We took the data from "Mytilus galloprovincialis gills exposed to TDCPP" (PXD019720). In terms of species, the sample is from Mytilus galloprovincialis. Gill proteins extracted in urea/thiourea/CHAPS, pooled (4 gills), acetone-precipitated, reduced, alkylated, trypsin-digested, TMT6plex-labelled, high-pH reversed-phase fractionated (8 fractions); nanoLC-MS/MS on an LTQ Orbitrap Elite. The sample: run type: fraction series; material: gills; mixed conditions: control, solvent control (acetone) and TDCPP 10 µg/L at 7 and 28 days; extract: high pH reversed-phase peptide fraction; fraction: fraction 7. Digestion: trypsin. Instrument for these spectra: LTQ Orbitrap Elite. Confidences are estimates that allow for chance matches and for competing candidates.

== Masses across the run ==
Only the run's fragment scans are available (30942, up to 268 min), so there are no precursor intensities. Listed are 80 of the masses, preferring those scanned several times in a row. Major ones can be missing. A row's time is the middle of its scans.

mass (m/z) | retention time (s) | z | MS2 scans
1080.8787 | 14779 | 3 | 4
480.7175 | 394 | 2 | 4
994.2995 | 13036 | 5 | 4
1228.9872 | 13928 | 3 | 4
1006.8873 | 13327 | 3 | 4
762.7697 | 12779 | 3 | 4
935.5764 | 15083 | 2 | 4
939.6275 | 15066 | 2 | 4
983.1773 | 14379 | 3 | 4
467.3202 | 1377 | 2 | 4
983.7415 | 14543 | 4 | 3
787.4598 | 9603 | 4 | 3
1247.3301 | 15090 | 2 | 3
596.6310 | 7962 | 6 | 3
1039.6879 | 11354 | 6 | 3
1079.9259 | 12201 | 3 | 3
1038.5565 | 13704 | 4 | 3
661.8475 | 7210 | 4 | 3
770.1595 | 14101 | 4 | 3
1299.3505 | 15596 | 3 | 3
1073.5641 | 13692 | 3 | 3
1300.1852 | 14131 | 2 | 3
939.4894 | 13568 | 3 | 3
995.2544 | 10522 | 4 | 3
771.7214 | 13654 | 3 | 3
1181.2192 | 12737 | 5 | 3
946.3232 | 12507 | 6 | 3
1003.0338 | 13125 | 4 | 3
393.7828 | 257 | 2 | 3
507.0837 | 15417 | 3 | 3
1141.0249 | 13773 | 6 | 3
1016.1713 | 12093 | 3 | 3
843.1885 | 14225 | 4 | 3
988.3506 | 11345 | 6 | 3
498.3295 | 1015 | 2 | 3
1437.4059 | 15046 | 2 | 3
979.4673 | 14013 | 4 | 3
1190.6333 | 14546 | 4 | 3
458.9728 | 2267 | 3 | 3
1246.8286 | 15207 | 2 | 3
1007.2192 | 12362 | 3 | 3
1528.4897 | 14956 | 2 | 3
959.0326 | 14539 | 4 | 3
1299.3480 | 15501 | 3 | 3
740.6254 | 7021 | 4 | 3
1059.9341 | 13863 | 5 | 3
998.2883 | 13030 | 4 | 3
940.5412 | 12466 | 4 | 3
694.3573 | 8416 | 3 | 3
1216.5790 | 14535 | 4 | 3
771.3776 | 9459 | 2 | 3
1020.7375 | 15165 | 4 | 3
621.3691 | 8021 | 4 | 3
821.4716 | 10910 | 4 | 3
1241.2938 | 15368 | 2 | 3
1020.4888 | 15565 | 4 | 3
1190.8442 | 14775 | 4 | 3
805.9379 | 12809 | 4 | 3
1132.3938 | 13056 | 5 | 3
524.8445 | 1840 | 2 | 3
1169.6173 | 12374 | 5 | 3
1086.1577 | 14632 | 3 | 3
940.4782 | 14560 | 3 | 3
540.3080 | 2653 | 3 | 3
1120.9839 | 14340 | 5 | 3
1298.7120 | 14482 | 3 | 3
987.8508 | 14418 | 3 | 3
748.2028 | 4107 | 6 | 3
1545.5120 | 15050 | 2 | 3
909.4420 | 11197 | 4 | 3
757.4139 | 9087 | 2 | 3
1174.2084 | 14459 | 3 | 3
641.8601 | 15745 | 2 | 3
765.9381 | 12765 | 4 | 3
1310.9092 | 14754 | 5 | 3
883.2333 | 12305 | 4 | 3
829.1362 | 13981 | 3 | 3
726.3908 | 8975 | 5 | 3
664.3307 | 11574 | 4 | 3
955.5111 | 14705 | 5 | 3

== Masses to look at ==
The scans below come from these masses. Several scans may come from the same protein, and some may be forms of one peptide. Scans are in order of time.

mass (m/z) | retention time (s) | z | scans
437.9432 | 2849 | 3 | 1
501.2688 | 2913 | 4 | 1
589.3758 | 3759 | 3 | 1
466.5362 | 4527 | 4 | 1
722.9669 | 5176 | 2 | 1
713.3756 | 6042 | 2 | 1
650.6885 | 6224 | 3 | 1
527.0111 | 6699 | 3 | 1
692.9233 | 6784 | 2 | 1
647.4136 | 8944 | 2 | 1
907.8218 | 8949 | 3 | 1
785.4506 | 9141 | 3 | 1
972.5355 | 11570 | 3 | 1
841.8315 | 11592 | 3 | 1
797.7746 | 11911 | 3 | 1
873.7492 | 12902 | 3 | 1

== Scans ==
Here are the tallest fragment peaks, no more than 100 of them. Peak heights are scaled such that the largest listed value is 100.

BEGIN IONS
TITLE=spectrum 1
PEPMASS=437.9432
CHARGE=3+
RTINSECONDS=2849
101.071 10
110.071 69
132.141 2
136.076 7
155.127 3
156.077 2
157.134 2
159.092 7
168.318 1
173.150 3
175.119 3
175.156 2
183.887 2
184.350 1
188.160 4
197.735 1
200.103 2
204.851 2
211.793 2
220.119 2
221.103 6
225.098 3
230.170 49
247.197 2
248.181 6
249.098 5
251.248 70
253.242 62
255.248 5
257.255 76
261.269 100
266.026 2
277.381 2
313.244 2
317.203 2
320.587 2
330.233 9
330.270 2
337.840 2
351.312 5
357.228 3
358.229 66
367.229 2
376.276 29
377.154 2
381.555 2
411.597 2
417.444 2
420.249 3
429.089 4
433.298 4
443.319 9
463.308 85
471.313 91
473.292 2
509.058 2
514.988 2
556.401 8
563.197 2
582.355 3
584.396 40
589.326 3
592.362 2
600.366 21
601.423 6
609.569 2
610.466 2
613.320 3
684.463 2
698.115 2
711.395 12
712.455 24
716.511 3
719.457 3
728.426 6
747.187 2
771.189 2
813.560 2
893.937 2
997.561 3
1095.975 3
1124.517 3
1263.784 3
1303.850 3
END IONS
Leading candidate: [TMT6plex]-QLIQHSK[TMT6plex] (99%)
From: TIR domain-containing protein (MGAL_10B090429, A0A8B6FZ68)
Fragment matches:
ion	m/z
imm. Q	101.07
imm. H	110.07
HS internal	225.10
tag ion	230.17
a(1)	330.23
b(1)	358.23
y(1)	376.28
a(2)	443.32
y(2)	463.31
b(2)	471.31
a(3)	556.40
y(3)-H2O	582.36
b(3)	584.40
y(3)	600.37
a(4)	684.46
y(4)-NH3	711.40
b(4)	712.46
y(4)	728.43

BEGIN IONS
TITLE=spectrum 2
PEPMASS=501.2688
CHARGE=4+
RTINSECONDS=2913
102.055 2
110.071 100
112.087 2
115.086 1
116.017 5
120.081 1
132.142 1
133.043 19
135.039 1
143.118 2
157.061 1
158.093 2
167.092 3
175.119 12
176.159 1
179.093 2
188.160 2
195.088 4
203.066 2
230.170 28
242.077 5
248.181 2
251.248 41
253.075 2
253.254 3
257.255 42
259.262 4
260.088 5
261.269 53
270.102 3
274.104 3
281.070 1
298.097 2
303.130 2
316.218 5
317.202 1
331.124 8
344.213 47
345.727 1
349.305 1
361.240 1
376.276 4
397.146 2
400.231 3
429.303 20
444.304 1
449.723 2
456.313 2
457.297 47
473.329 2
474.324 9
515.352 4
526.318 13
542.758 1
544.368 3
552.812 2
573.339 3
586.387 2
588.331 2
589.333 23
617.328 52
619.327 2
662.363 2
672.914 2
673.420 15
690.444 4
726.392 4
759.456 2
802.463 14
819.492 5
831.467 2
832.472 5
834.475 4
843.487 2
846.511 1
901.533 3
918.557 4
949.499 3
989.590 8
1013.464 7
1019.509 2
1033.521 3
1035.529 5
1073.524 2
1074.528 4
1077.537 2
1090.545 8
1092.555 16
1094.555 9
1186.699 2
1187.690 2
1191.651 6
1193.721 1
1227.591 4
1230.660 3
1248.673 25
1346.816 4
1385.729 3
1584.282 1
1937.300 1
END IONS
Leading candidate: [TMT6plex]-NIC[Carbamidomethyl]HGSDAVESAK[TMT6plex]R (99%)
From: Nucleoside diphosphate kinase (MGAL_10B040864, A0A8B6EKU7)
Fragment matches:
ion	m/z
imm. E	102.06
imm. H	110.07
imm. R-NH3	112.09
imm. C(cam)	133.04
y(1)-NH3	158.09
HG-CO internal	167.09
y(1)	175.12
HG internal	195.09
SD internal	203.07
tag ion	230.17
GSD-H2O internal	242.08
GSD internal	260.09
C[Carbamidomethyl]H-CO internal	270.10
SDA internal	274.10
C[Carbamidomethyl]H internal	298.10
a(1)	316.22
GSDA internal	331.12
b(1)	344.21
y(4)++	345.73
HGSD internal	397.15
a(2)	429.30
b(6)++	449.72
b(2)	457.30
y(2)-NH3	515.35
b(8)++	542.76
y(8)++	552.81
y(3)-NH3	586.39
a(3)	589.33
b(3)	617.33
y(4)-NH3	673.42
y(4)	690.44
y(5)-NH3	802.46
y(5)	819.49
y(6)-NH3	901.53
y(6)	918.56
y(7)	989.59
b(7)	1013.46
y(9)	1191.65
y(10)-H2O	1230.66
y(10)	1248.67
y(11)	1385.73

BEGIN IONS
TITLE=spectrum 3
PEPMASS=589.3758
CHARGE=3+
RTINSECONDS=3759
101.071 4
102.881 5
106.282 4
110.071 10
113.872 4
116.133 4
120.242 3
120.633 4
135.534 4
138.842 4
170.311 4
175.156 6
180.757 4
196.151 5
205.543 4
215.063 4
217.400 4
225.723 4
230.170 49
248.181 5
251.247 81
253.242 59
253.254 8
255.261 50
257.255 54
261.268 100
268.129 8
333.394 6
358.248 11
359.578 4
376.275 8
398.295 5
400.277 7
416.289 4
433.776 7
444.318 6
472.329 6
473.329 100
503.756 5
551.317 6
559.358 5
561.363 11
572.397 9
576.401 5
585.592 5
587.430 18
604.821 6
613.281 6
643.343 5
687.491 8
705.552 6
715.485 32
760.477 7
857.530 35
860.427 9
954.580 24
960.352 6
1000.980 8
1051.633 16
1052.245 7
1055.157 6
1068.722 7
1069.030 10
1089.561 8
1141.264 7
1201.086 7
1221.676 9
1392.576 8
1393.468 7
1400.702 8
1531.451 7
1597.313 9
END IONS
Leading candidate: [TMT6plex]-K[TMT6plex]QPPPSTVPK[TMT6plex] (99%)
From: Ubiquitin-like domain-containing protein (MGAL_10B019503, A0A8B6FCP3)
Fragment matches:
ion	m/z
imm. Q	101.07
tag ion	230.17
b(2)++	358.25
y(1)	376.28
y(2)	473.33
y(3)	572.40
b(1)	587.43
a(2)	687.49
b(2)	715.49
y(5)	760.48
y(6)	857.53
y(7)	954.58
y(8)	1051.63

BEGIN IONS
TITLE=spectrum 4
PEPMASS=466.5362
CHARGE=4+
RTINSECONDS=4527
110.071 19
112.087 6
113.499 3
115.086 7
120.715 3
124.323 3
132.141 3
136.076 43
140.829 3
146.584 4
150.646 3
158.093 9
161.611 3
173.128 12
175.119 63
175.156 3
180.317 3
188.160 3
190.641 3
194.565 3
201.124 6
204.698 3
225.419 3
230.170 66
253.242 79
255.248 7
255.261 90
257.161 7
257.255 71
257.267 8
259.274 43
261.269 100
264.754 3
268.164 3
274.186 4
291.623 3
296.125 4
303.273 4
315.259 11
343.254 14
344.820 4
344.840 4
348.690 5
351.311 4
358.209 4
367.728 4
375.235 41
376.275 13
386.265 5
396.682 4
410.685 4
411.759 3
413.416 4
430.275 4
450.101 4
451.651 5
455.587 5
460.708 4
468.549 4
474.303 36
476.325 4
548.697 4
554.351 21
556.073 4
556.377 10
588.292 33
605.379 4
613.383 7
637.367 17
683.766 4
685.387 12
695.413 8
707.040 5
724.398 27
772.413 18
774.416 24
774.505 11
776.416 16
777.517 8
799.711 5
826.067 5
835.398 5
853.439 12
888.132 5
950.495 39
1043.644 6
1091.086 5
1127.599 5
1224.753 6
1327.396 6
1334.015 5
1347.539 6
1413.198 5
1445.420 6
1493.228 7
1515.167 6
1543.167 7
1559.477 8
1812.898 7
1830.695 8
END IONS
Leading candidate: [TMT6plex]-RLGK[TMT6plex]PESYVTVR (99%)
From: L-dopachrome isomerase (MGAL_10B024799, A0A8B6E3V3)
Fragment matches:
ion	m/z
imm. R-NH3	112.09
imm. Y	136.08
y(1)-NH3	158.09
y(1)	175.12
tag ion	230.17
y(2)-NH3	257.16
y(2)	274.19
y(3)-NH3	358.21
y(3)	375.24
y(4)	474.30
b(3)	556.38
y(5)	637.37
b(8)++	695.41
y(6)	724.40
y(7)	853.44
y(8)	950.50

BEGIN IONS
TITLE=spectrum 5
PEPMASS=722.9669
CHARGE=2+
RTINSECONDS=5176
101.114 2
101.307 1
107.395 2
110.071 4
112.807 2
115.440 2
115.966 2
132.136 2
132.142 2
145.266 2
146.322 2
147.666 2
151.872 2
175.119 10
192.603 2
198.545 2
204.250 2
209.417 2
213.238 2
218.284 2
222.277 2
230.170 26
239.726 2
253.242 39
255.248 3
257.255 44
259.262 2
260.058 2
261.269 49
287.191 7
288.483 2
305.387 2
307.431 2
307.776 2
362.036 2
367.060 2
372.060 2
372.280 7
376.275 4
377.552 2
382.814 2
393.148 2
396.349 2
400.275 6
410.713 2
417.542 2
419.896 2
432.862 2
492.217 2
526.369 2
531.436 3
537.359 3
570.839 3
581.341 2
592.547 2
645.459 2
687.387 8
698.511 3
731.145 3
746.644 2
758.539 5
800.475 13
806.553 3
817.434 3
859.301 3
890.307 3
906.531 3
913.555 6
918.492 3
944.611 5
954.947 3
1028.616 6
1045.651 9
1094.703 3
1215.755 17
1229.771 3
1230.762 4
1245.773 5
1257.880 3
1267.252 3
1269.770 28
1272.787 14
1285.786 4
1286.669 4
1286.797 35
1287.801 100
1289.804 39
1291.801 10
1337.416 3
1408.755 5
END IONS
Leading candidate: [TMT6plex]-GLTGEIIK[TMT6plex]R (90%)
From: Nucleoside diphosphate kinase (MGAL_10B040864, A0A8B6EKU7)
Fragment matches:
ion	m/z
y(1)	175.12
tag ion	230.17
b(1)	287.19
a(2)	372.28
b(2)	400.28
y(3)	645.46
b(5)	687.39
y(4)	758.54
b(6)	800.48
b(7)	913.56
y(6)	944.61
y(7)	1045.65

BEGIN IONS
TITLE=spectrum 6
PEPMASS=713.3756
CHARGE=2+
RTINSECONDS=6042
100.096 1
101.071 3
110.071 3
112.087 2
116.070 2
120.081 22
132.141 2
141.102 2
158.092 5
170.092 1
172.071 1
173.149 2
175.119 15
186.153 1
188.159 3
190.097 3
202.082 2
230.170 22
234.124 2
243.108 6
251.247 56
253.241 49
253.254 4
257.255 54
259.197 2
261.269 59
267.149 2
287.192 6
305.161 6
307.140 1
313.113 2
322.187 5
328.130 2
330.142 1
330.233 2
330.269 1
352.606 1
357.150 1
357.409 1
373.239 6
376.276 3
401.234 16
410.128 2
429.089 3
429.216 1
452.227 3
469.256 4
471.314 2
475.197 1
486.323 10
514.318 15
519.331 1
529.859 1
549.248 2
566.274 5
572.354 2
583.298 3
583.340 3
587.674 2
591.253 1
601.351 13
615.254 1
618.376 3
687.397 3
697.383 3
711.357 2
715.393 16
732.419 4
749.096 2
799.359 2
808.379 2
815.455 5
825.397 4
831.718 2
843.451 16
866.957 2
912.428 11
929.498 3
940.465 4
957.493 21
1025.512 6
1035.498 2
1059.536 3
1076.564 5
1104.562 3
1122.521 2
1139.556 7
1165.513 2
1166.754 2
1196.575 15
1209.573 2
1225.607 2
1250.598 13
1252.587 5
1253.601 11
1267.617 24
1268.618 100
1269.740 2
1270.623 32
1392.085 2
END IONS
Leading candidate: [TMT6plex]-GNISNQNFFR (99%)
From: General vesicular transport factor p115 (MGAL_10B080518, A0A8B6BYG9)
Fragment matches:
ion	m/z
imm. Q	101.07
imm. R-NH3	112.09
imm. F	120.08
y(1)-NH3	158.09
y(1)	175.12
tag ion	230.17
a(1)	259.20
b(1)	287.19
y(2)-NH3	305.16
y(2)	322.19
SNQ internal	330.14
NQN internal	357.15
a(2)	373.24
b(2)	401.23
y(3)-NH3	452.23
y(3)	469.26
a(3)	486.32
b(3)	514.32
y(4)-NH3	566.27
y(4)	583.30
b(4)-H2O	583.34
b(4)	601.35
a(5)	687.40
b(5)-H2O	697.38
y(5)	711.36
b(5)	715.39
y(6)-NH3	808.38
a(6)	815.46
y(6)	825.40
b(6)	843.45
y(7)	912.43
a(7)	929.50
b(7)-NH3	940.47
b(7)	957.49
y(8)	1025.51
a(8)	1076.56
b(8)	1104.56
y(9)-NH3	1122.52
y(9)	1139.56

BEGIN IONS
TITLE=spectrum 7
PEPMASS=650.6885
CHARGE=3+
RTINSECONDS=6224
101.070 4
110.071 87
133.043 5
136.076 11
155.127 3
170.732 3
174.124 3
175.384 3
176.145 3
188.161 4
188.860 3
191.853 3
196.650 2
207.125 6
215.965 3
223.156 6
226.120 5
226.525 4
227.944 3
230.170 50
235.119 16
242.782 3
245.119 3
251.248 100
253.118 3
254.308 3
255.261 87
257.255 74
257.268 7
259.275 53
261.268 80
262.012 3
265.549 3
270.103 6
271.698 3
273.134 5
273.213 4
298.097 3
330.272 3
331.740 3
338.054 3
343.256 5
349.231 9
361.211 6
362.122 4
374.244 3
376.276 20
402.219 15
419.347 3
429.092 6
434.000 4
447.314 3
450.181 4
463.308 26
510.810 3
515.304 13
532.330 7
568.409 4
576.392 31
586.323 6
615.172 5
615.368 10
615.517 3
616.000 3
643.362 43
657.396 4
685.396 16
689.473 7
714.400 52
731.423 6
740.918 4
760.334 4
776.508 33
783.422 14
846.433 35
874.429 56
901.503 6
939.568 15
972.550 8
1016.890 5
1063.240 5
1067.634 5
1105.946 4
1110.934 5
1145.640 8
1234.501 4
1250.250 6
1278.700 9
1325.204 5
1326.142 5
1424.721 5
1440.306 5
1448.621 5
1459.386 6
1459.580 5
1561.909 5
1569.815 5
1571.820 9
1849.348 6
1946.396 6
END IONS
Leading candidate: [TMT6plex]-GDIQAC[Carbamidomethyl]HYSIISK[TMT6plex] (99%)
From: EF-hand domain-containing protein (MGAL_10B075058, A0A8B6H932)
Fragment matches:
ion	m/z
imm. Q	101.07
imm. H	110.07
imm. C(cam)	133.04
imm. Y	136.08
tag ion	230.17
y(1)	376.28
b(2)	402.22
y(2)	463.31
b(3)	515.30
y(3)	576.39
a(4)	615.37
b(4)	643.36
y(4)	689.47
b(5)	714.40
y(5)	776.51
a(6)	846.43
b(6)	874.43
y(6)	939.57

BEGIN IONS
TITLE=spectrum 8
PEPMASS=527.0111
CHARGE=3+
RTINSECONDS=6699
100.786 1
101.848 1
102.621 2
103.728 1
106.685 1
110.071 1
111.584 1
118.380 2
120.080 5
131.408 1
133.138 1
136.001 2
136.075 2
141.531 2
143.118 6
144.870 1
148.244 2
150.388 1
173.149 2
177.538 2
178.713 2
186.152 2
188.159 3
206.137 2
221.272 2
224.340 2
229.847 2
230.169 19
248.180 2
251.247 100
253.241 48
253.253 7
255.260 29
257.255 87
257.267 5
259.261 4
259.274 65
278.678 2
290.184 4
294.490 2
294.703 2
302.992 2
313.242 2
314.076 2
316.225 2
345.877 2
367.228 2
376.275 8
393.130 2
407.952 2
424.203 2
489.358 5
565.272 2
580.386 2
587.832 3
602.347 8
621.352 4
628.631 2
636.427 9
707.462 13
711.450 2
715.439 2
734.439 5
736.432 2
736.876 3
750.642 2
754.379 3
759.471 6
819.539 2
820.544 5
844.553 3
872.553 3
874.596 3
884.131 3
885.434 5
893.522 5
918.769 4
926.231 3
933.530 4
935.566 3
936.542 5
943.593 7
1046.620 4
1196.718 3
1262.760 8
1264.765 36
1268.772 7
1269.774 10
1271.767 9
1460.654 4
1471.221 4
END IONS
Leading candidate: [TMT6plex]-GK[TMT6plex]DIAFLK[TMT6plex] (90%)
From: TIR domain-containing protein (MGAL_10B090429, A0A8B6FZ68)
Fragment matches:
ion	m/z
imm. F	120.08
tag ion	230.17
y(1)	376.28
y(2)	489.36
y(3)	636.43
y(4)	707.46
b(3)	759.47
y(5)	820.54
b(4)	872.55
y(6)	935.57
b(5)	943.59

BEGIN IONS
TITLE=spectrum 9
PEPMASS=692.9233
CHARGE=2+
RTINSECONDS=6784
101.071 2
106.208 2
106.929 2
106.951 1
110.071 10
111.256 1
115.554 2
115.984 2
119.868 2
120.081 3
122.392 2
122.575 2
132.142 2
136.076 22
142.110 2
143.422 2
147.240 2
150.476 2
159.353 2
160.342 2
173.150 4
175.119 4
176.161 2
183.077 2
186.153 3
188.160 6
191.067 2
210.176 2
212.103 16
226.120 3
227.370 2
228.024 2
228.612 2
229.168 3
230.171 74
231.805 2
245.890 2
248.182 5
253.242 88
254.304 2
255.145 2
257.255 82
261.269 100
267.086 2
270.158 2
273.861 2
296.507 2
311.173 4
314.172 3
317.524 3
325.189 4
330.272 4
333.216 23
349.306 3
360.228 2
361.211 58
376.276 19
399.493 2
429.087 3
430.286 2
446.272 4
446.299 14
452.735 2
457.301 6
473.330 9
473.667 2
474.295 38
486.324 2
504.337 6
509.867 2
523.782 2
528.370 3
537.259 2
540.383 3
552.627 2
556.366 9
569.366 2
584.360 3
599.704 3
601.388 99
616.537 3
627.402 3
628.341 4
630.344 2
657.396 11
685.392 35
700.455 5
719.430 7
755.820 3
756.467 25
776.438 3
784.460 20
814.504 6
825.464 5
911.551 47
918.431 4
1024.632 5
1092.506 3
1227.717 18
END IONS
Leading candidate: [TMT6plex]-MLPNVPQK[TMT6plex] (99%)
From: Copine-3 (MGAL_10B054994, A0A8B6HA48)
Fragment matches:
ion	m/z
imm. Q	101.07
tag ion	230.17
PNV internal	311.17
LPN internal	325.19
a(1)	333.22
b(1)	361.21
y(1)	376.28
a(2)	446.30
b(2)	474.30
y(2)-H2O	486.32
y(2)	504.34
y(3)-NH3	584.36
y(3)	601.39
a(4)	657.40
b(4)	685.39
y(4)	700.46
a(5)	756.47
b(5)	784.46
y(5)	814.50
y(6)	911.55
y(7)	1024.63

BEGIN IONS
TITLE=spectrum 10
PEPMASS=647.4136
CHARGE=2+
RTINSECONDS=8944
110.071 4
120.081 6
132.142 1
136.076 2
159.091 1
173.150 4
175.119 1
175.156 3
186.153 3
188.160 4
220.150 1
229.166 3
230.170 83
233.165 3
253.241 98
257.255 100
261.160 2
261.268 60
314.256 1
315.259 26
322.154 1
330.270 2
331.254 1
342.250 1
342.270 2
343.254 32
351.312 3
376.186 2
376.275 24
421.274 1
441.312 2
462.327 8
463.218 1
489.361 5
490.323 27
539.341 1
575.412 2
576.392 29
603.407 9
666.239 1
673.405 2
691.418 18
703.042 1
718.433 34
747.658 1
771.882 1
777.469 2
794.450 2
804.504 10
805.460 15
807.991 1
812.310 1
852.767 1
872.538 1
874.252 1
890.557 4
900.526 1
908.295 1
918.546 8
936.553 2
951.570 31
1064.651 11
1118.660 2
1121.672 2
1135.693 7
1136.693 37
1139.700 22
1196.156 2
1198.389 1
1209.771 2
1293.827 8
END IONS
Leading candidate: [TMT6plex]-IFIDSIK[TMT6plex] (80%) / [TMT6plex]-LFIDSIK[TMT6plex] (15%)
From: Laminin G domain-containing protein (MGAL_10B092396A, A0A8B6CD52)
Fragment matches for the first candidate:
ion	m/z
imm. F	120.08
tag ion	230.17
a(1)	315.26
b(1)	343.25
FID internal	376.19
y(1)	376.28
a(2)	462.33
FIDS internal	463.22
y(2)	489.36
b(2)	490.32
a(3)	575.41
y(3)	576.39
b(3)	603.41
y(4)-H2O	673.41
y(4)	691.42
b(4)	718.43
a(5)	777.47
y(5)	804.50
b(5)	805.46
a(6)	890.56
b(6)	918.55
y(6)	951.57

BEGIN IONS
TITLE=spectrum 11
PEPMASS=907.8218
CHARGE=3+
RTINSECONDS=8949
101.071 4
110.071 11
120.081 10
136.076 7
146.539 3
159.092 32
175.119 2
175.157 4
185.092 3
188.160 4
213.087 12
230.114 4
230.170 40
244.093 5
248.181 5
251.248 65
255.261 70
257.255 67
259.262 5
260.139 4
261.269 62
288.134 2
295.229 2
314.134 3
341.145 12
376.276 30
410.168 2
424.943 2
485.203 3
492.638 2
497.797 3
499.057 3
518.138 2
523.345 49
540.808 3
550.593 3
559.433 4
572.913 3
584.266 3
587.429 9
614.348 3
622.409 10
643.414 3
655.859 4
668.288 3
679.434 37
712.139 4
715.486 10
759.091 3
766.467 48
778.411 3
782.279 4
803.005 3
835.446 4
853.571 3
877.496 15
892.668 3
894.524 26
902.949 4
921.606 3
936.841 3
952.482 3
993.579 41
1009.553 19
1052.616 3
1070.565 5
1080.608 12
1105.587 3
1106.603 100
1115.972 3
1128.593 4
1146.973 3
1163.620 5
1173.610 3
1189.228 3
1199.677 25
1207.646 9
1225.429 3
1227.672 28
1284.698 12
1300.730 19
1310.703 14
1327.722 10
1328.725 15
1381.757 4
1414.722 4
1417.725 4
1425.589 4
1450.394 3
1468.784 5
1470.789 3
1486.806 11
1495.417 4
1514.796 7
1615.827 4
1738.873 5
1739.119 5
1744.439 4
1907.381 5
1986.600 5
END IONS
Leading candidate: [TMT6plex]-K[TMT6plex]QYDSFTWTPDQSGVFK[TMT6plex] (99%)
From: p24 family protein gamma-3 (MGAL_10B086442, A0A8B6HK31)
Fragment matches:
ion	m/z
imm. Q	101.07
imm. F	120.08
imm. Y	136.08
imm. W	159.09
PD-CO internal	185.09
PD internal	213.09
tag ion	230.17
DQ internal	244.09
TW-CO internal	260.14
TW internal	288.13
TPD internal	314.13
PDQ internal	341.15
y(1)	376.28
y(2)	523.35
b(5)++	540.81
a(1)	559.43
PDQSGV internal	584.27
b(1)	587.43
b(6)++	614.35
y(3)	622.41
b(7)-H2O++	655.86
y(4)	679.43
b(2)	715.49
y(5)	766.47
y(6)-NH3	877.50
y(6)	894.52
b(4)	993.58
y(7)	1009.55
a(5)	1052.62
b(5)	1080.61
y(8)	1106.60
a(6)	1199.68
y(9)	1207.65
b(6)	1227.67
a(7)	1300.73
b(7)	1328.73
a(8)	1486.81
b(8)	1514.80

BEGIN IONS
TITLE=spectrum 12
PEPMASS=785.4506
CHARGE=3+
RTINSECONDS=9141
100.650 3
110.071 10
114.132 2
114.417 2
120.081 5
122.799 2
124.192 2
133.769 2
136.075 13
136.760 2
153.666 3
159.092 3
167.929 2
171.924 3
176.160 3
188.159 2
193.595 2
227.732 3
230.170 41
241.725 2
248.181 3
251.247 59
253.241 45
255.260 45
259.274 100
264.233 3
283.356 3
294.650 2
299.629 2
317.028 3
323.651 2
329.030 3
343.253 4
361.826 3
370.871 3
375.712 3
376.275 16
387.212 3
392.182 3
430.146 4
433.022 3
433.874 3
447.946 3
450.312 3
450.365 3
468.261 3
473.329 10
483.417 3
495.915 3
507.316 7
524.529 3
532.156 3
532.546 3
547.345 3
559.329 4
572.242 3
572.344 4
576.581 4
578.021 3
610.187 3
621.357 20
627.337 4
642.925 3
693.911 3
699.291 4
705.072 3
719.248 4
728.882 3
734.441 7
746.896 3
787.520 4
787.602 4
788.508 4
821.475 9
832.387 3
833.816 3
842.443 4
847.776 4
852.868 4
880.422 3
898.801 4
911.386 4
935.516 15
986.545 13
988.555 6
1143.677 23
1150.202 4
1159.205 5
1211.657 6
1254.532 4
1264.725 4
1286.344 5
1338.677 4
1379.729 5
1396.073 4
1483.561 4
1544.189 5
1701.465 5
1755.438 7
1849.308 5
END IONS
Leading candidate: [TMT6plex]-AK[TMT6plex]ELQDIYNSINMK[TMT6plex] (99%)
From: Ubiquitin-like domain-containing protein (MGAL_10B019503, A0A8B6FCP3)
Fragment matches:
ion	m/z
imm. Y	136.08
tag ion	230.17
y(1)	376.28
y(6)++	468.26
y(2)	507.32
b(6)++	572.34
y(3)	621.36
y(4)	734.44
y(5)	821.48
y(6)	935.52
b(6)	1143.68
y(8)	1211.66

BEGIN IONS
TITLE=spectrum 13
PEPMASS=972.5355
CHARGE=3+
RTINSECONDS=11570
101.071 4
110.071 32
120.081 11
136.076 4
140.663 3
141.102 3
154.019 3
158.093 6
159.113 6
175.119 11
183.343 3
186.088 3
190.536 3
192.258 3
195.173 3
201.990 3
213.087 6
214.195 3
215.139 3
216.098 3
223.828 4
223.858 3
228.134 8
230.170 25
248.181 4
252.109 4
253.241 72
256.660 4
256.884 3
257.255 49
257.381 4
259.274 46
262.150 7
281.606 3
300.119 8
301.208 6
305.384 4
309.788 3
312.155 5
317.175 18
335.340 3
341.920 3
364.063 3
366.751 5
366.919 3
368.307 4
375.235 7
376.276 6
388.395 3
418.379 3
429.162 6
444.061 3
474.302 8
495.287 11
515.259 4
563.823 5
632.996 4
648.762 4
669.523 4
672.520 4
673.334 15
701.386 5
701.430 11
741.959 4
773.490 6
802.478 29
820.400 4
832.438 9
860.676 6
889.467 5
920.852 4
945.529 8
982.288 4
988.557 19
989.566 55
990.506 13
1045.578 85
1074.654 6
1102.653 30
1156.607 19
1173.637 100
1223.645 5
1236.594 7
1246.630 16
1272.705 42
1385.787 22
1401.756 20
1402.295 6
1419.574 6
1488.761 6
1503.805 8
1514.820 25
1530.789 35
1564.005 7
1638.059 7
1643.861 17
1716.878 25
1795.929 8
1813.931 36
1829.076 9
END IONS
Leading candidate: [TMT6plex]-AK[TMT6plex]DTDLPSDELVQGWTNIVLSR (99%)
From: Laminin G domain-containing protein (MGAL_10B092396A, A0A8B6CD52)
Fragment matches:
ion	m/z
imm. Q	101.07
y(1)-NH3	158.09
y(1)	175.12
QG internal	186.09
TN internal	216.10
VQ internal	228.13
tag ion	230.17
y(2)	262.15
PSD internal	300.12
b(1)	301.21
y(3)	375.24
PSDE internal	429.16
y(4)	474.30
b(5)++	495.29
WTNI internal	515.26
b(9)++	701.39
y(6)	701.43
b(3)	773.49
y(7)	802.48
y(8)	988.56
b(5)	989.57
y(9)	1045.58
a(6)	1074.65
b(6)	1102.65
y(10)-NH3	1156.61
y(10)	1173.64
y(11)	1272.71
y(12)	1385.79
b(9)	1401.76
y(13)	1514.82
b(10)	1530.79
y(15)	1716.88
y(16)-H2O	1795.93
y(16)	1813.93

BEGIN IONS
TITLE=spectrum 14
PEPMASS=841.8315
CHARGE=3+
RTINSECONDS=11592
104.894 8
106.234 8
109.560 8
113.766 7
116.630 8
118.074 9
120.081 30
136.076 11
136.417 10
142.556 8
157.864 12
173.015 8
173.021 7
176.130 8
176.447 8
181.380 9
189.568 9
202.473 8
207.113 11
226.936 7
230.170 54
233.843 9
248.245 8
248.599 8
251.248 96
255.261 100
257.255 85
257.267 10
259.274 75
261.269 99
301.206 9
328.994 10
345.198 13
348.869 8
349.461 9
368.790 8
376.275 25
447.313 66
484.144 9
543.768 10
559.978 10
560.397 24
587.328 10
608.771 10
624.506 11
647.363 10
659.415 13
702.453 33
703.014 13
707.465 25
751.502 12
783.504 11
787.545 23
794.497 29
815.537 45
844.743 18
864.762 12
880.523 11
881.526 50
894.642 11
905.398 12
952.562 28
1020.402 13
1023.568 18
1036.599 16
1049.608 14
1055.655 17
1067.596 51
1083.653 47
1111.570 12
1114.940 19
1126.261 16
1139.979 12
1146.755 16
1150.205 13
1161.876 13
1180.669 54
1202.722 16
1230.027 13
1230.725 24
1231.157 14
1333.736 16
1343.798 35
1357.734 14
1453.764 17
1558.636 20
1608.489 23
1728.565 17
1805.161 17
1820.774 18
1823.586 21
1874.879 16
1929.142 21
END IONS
Leading candidate: [TMT6plex]-DK[TMT6plex]IPGNFLLDASSFIAK[TMT6plex] (99%)
From: L-dopachrome isomerase (MGAL_10B024799, A0A8B6E3V3)
Fragment matches:
ion	m/z
imm. F	120.08
tag ion	230.17
b(1)	345.20
y(1)	376.28
y(2)	447.31
y(3)	560.40
b(2)	702.45
y(4)	707.47
a(3)	787.55
y(5)	794.50
b(3)	815.54
y(6)	881.53
y(7)	952.56
a(6)	1055.66
y(8)	1067.60
b(6)	1083.65
y(9)	1180.67
a(7)	1202.72
b(7)	1230.73
b(8)	1343.80

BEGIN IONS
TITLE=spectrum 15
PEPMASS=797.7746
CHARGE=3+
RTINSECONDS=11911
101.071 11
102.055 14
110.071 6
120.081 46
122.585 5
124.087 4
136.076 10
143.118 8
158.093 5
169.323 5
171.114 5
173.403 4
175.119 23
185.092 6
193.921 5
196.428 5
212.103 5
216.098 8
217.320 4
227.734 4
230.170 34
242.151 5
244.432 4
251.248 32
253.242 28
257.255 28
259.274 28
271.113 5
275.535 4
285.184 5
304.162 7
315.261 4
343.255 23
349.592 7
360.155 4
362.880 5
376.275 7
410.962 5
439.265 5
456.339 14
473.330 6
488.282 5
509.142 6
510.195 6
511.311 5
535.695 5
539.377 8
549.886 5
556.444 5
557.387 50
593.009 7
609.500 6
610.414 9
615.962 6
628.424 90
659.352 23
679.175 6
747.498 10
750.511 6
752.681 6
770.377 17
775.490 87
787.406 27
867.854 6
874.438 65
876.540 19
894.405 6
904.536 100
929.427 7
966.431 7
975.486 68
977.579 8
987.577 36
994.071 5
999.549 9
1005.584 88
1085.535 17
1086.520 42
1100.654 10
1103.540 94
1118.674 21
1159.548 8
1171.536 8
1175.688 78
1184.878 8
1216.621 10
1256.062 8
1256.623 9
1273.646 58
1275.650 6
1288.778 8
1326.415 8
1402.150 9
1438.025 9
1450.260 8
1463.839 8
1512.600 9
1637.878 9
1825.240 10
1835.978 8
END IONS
Leading candidate: [TMT6plex]-LLTAFETLGIQTSQGNAIER (99%)
From: Cilia- and flagella-associated protein 251 (MGAL_10B054401, A0A8B6G643)
Fragment matches:
ion	m/z
imm. Q	101.07
imm. E	102.06
imm. F	120.08
LG-CO internal	143.12
y(1)-NH3	158.09
LG internal	171.11
y(1)	175.12
SQ internal	216.10
tag ion	230.17
IQ internal	242.15
y(2)	304.16
a(1)	315.26
b(1)	343.26
b(2)	456.34
y(4)	488.28
b(3)-H2O	539.38
b(3)	557.39
b(4)-H2O	610.41
b(4)	628.42
y(6)	659.35
a(5)	747.50
y(7)-NH3	770.38
b(5)	775.49
y(7)	787.41
y(8)	874.44
a(6)	876.54
b(6)	904.54
y(9)	975.49
b(7)-H2O	987.58
b(7)	1005.58
y(10)-H2O	1085.54
y(10)-NH3	1086.52
b(8)-H2O	1100.65
y(10)	1103.54
b(8)	1118.67
b(9)	1175.69
y(11)	1216.62
y(12)-NH3	1256.62
y(12)	1273.65
b(10)	1288.78

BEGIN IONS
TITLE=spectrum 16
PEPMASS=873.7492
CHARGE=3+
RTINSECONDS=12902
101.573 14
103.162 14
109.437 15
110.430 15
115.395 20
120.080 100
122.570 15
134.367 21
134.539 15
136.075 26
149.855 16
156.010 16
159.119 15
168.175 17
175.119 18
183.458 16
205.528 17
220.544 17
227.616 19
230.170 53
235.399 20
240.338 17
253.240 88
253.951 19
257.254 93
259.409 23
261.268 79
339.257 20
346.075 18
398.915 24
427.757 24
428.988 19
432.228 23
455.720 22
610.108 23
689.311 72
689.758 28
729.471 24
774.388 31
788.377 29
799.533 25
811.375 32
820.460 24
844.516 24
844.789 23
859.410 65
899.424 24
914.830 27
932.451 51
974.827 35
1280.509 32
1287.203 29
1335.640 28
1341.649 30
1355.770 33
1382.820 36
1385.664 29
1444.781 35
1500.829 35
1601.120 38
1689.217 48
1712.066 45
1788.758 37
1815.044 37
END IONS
Leading candidate: [TMT6plex]-SDPC[Carbamidomethyl]VAFFMFQQGTWNEIGR (90%)
From: Copine-3 (MGAL_10B054994, A0A8B6HA48)
Fragment matches:
ion	m/z
imm. F	120.08
y(1)	175.12
tag ion	230.17
b(2)	432.23
b(4)	689.31
y(6)	774.39
b(5)	788.38
b(6)	859.41
y(8)	932.45
y(11)	1335.64

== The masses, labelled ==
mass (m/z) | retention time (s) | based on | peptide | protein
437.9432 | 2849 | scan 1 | [TMT6plex]-QLIQHSK[TMT6plex] | TIR domain-containing protein (A0A8B6FZ68)
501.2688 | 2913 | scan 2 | [TMT6plex]-NIC[Carbamidomethyl]HGSDAVESAK[TMT6plex]R | Nucleoside diphosphate kinase (A0A8B6EKU7)
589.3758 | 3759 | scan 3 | [TMT6plex]-K[TMT6plex]QPPPSTVPK[TMT6plex] | Ubiquitin-like domain-containing protein (A0A8B6FCP3)
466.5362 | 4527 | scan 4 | [TMT6plex]-RLGK[TMT6plex]PESYVTVR | L-dopachrome isomerase (A0A8B6E3V3)
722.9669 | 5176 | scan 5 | [TMT6plex]-GLTGEIIK[TMT6plex]R | Nucleoside diphosphate kinase (A0A8B6EKU7)
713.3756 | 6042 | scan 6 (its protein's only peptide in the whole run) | [TMT6plex]-GNISNQNFFR | General vesicular transport factor p115 (A0A8B6BYG9) (rests on one peptide)
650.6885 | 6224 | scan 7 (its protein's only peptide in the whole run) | [TMT6plex]-GDIQAC[Carbamidomethyl]HYSIISK[TMT6plex] | EF-hand domain-containing protein (A0A8B6H932) (rests on one peptide)
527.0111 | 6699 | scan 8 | [TMT6plex]-GK[TMT6plex]DIAFLK[TMT6plex] | TIR domain-containing protein (A0A8B6FZ68)
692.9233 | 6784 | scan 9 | [TMT6plex]-MLPNVPQK[TMT6plex] | Copine-3 (A0A8B6HA48)
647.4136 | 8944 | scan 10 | [TMT6plex]-IFIDSIK[TMT6plex] (I or L uncertain) | Laminin G domain-containing protein (A0A8B6CD52)
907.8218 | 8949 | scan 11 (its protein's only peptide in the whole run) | [TMT6plex]-K[TMT6plex]QYDSFTWTPDQSGVFK[TMT6plex] | p24 family protein gamma-3 (A0A8B6HK31) (rests on one peptide)
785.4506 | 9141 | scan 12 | [TMT6plex]-AK[TMT6plex]ELQDIYNSINMK[TMT6plex] | Ubiquitin-like domain-containing protein (A0A8B6FCP3)
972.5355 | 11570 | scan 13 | [TMT6plex]-AK[TMT6plex]DTDLPSDELVQGWTNIVLSR | Laminin G domain-containing protein (A0A8B6CD52)
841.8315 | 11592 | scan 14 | [TMT6plex]-DK[TMT6plex]IPGNFLLDASSFIAK[TMT6plex] | L-dopachrome isomerase (A0A8B6E3V3)
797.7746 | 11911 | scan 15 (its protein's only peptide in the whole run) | [TMT6plex]-LLTAFETLGIQTSQGNAIER | Cilia- and flagella-associated protein 251 (A0A8B6G643) (rests on one peptide)
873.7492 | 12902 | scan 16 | [TMT6plex]-SDPC[Carbamidomethyl]VAFFMFQQGTWNEIGR | Copine-3 (A0A8B6HA48)

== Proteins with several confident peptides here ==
- Scans 1 and 8: 2 peptides of TIR domain-containing protein (MGAL_10B090429, A0A8B6FZ68). These scans cover residues 85-91 and 650-657 of its 726 residues.
- Scans 2 and 5: 2 peptides of Nucleoside diphosphate kinase (MGAL_10B040864, A0A8B6EKU7). These scans cover residues 20-28 and 129-142 of its 166 residues.
- Scans 3 and 12: 2 peptides of Ubiquitin-like domain-containing protein (MGAL_10B019503, A0A8B6FCP3). These scans cover residues 355-364 and 576-589 of its 869 residues.
- Scans 4 and 14: 2 peptides of L-dopachrome isomerase (MGAL_10B024799, A0A8B6E3V3). These scans cover residues 13-41 of its 115 residues.
- Scans 9 and 16: 2 peptides of Copine-3 (MGAL_10B054994, A0A8B6HA48). These scans cover residues 31-50 and 538-545 of its 545 residues.
- Scans 10 and 13: 2 peptides of Laminin G domain-containing protein (MGAL_10B092396A, A0A8B6CD52). These scans cover residues 107-113 and 161-182 of its 352 residues.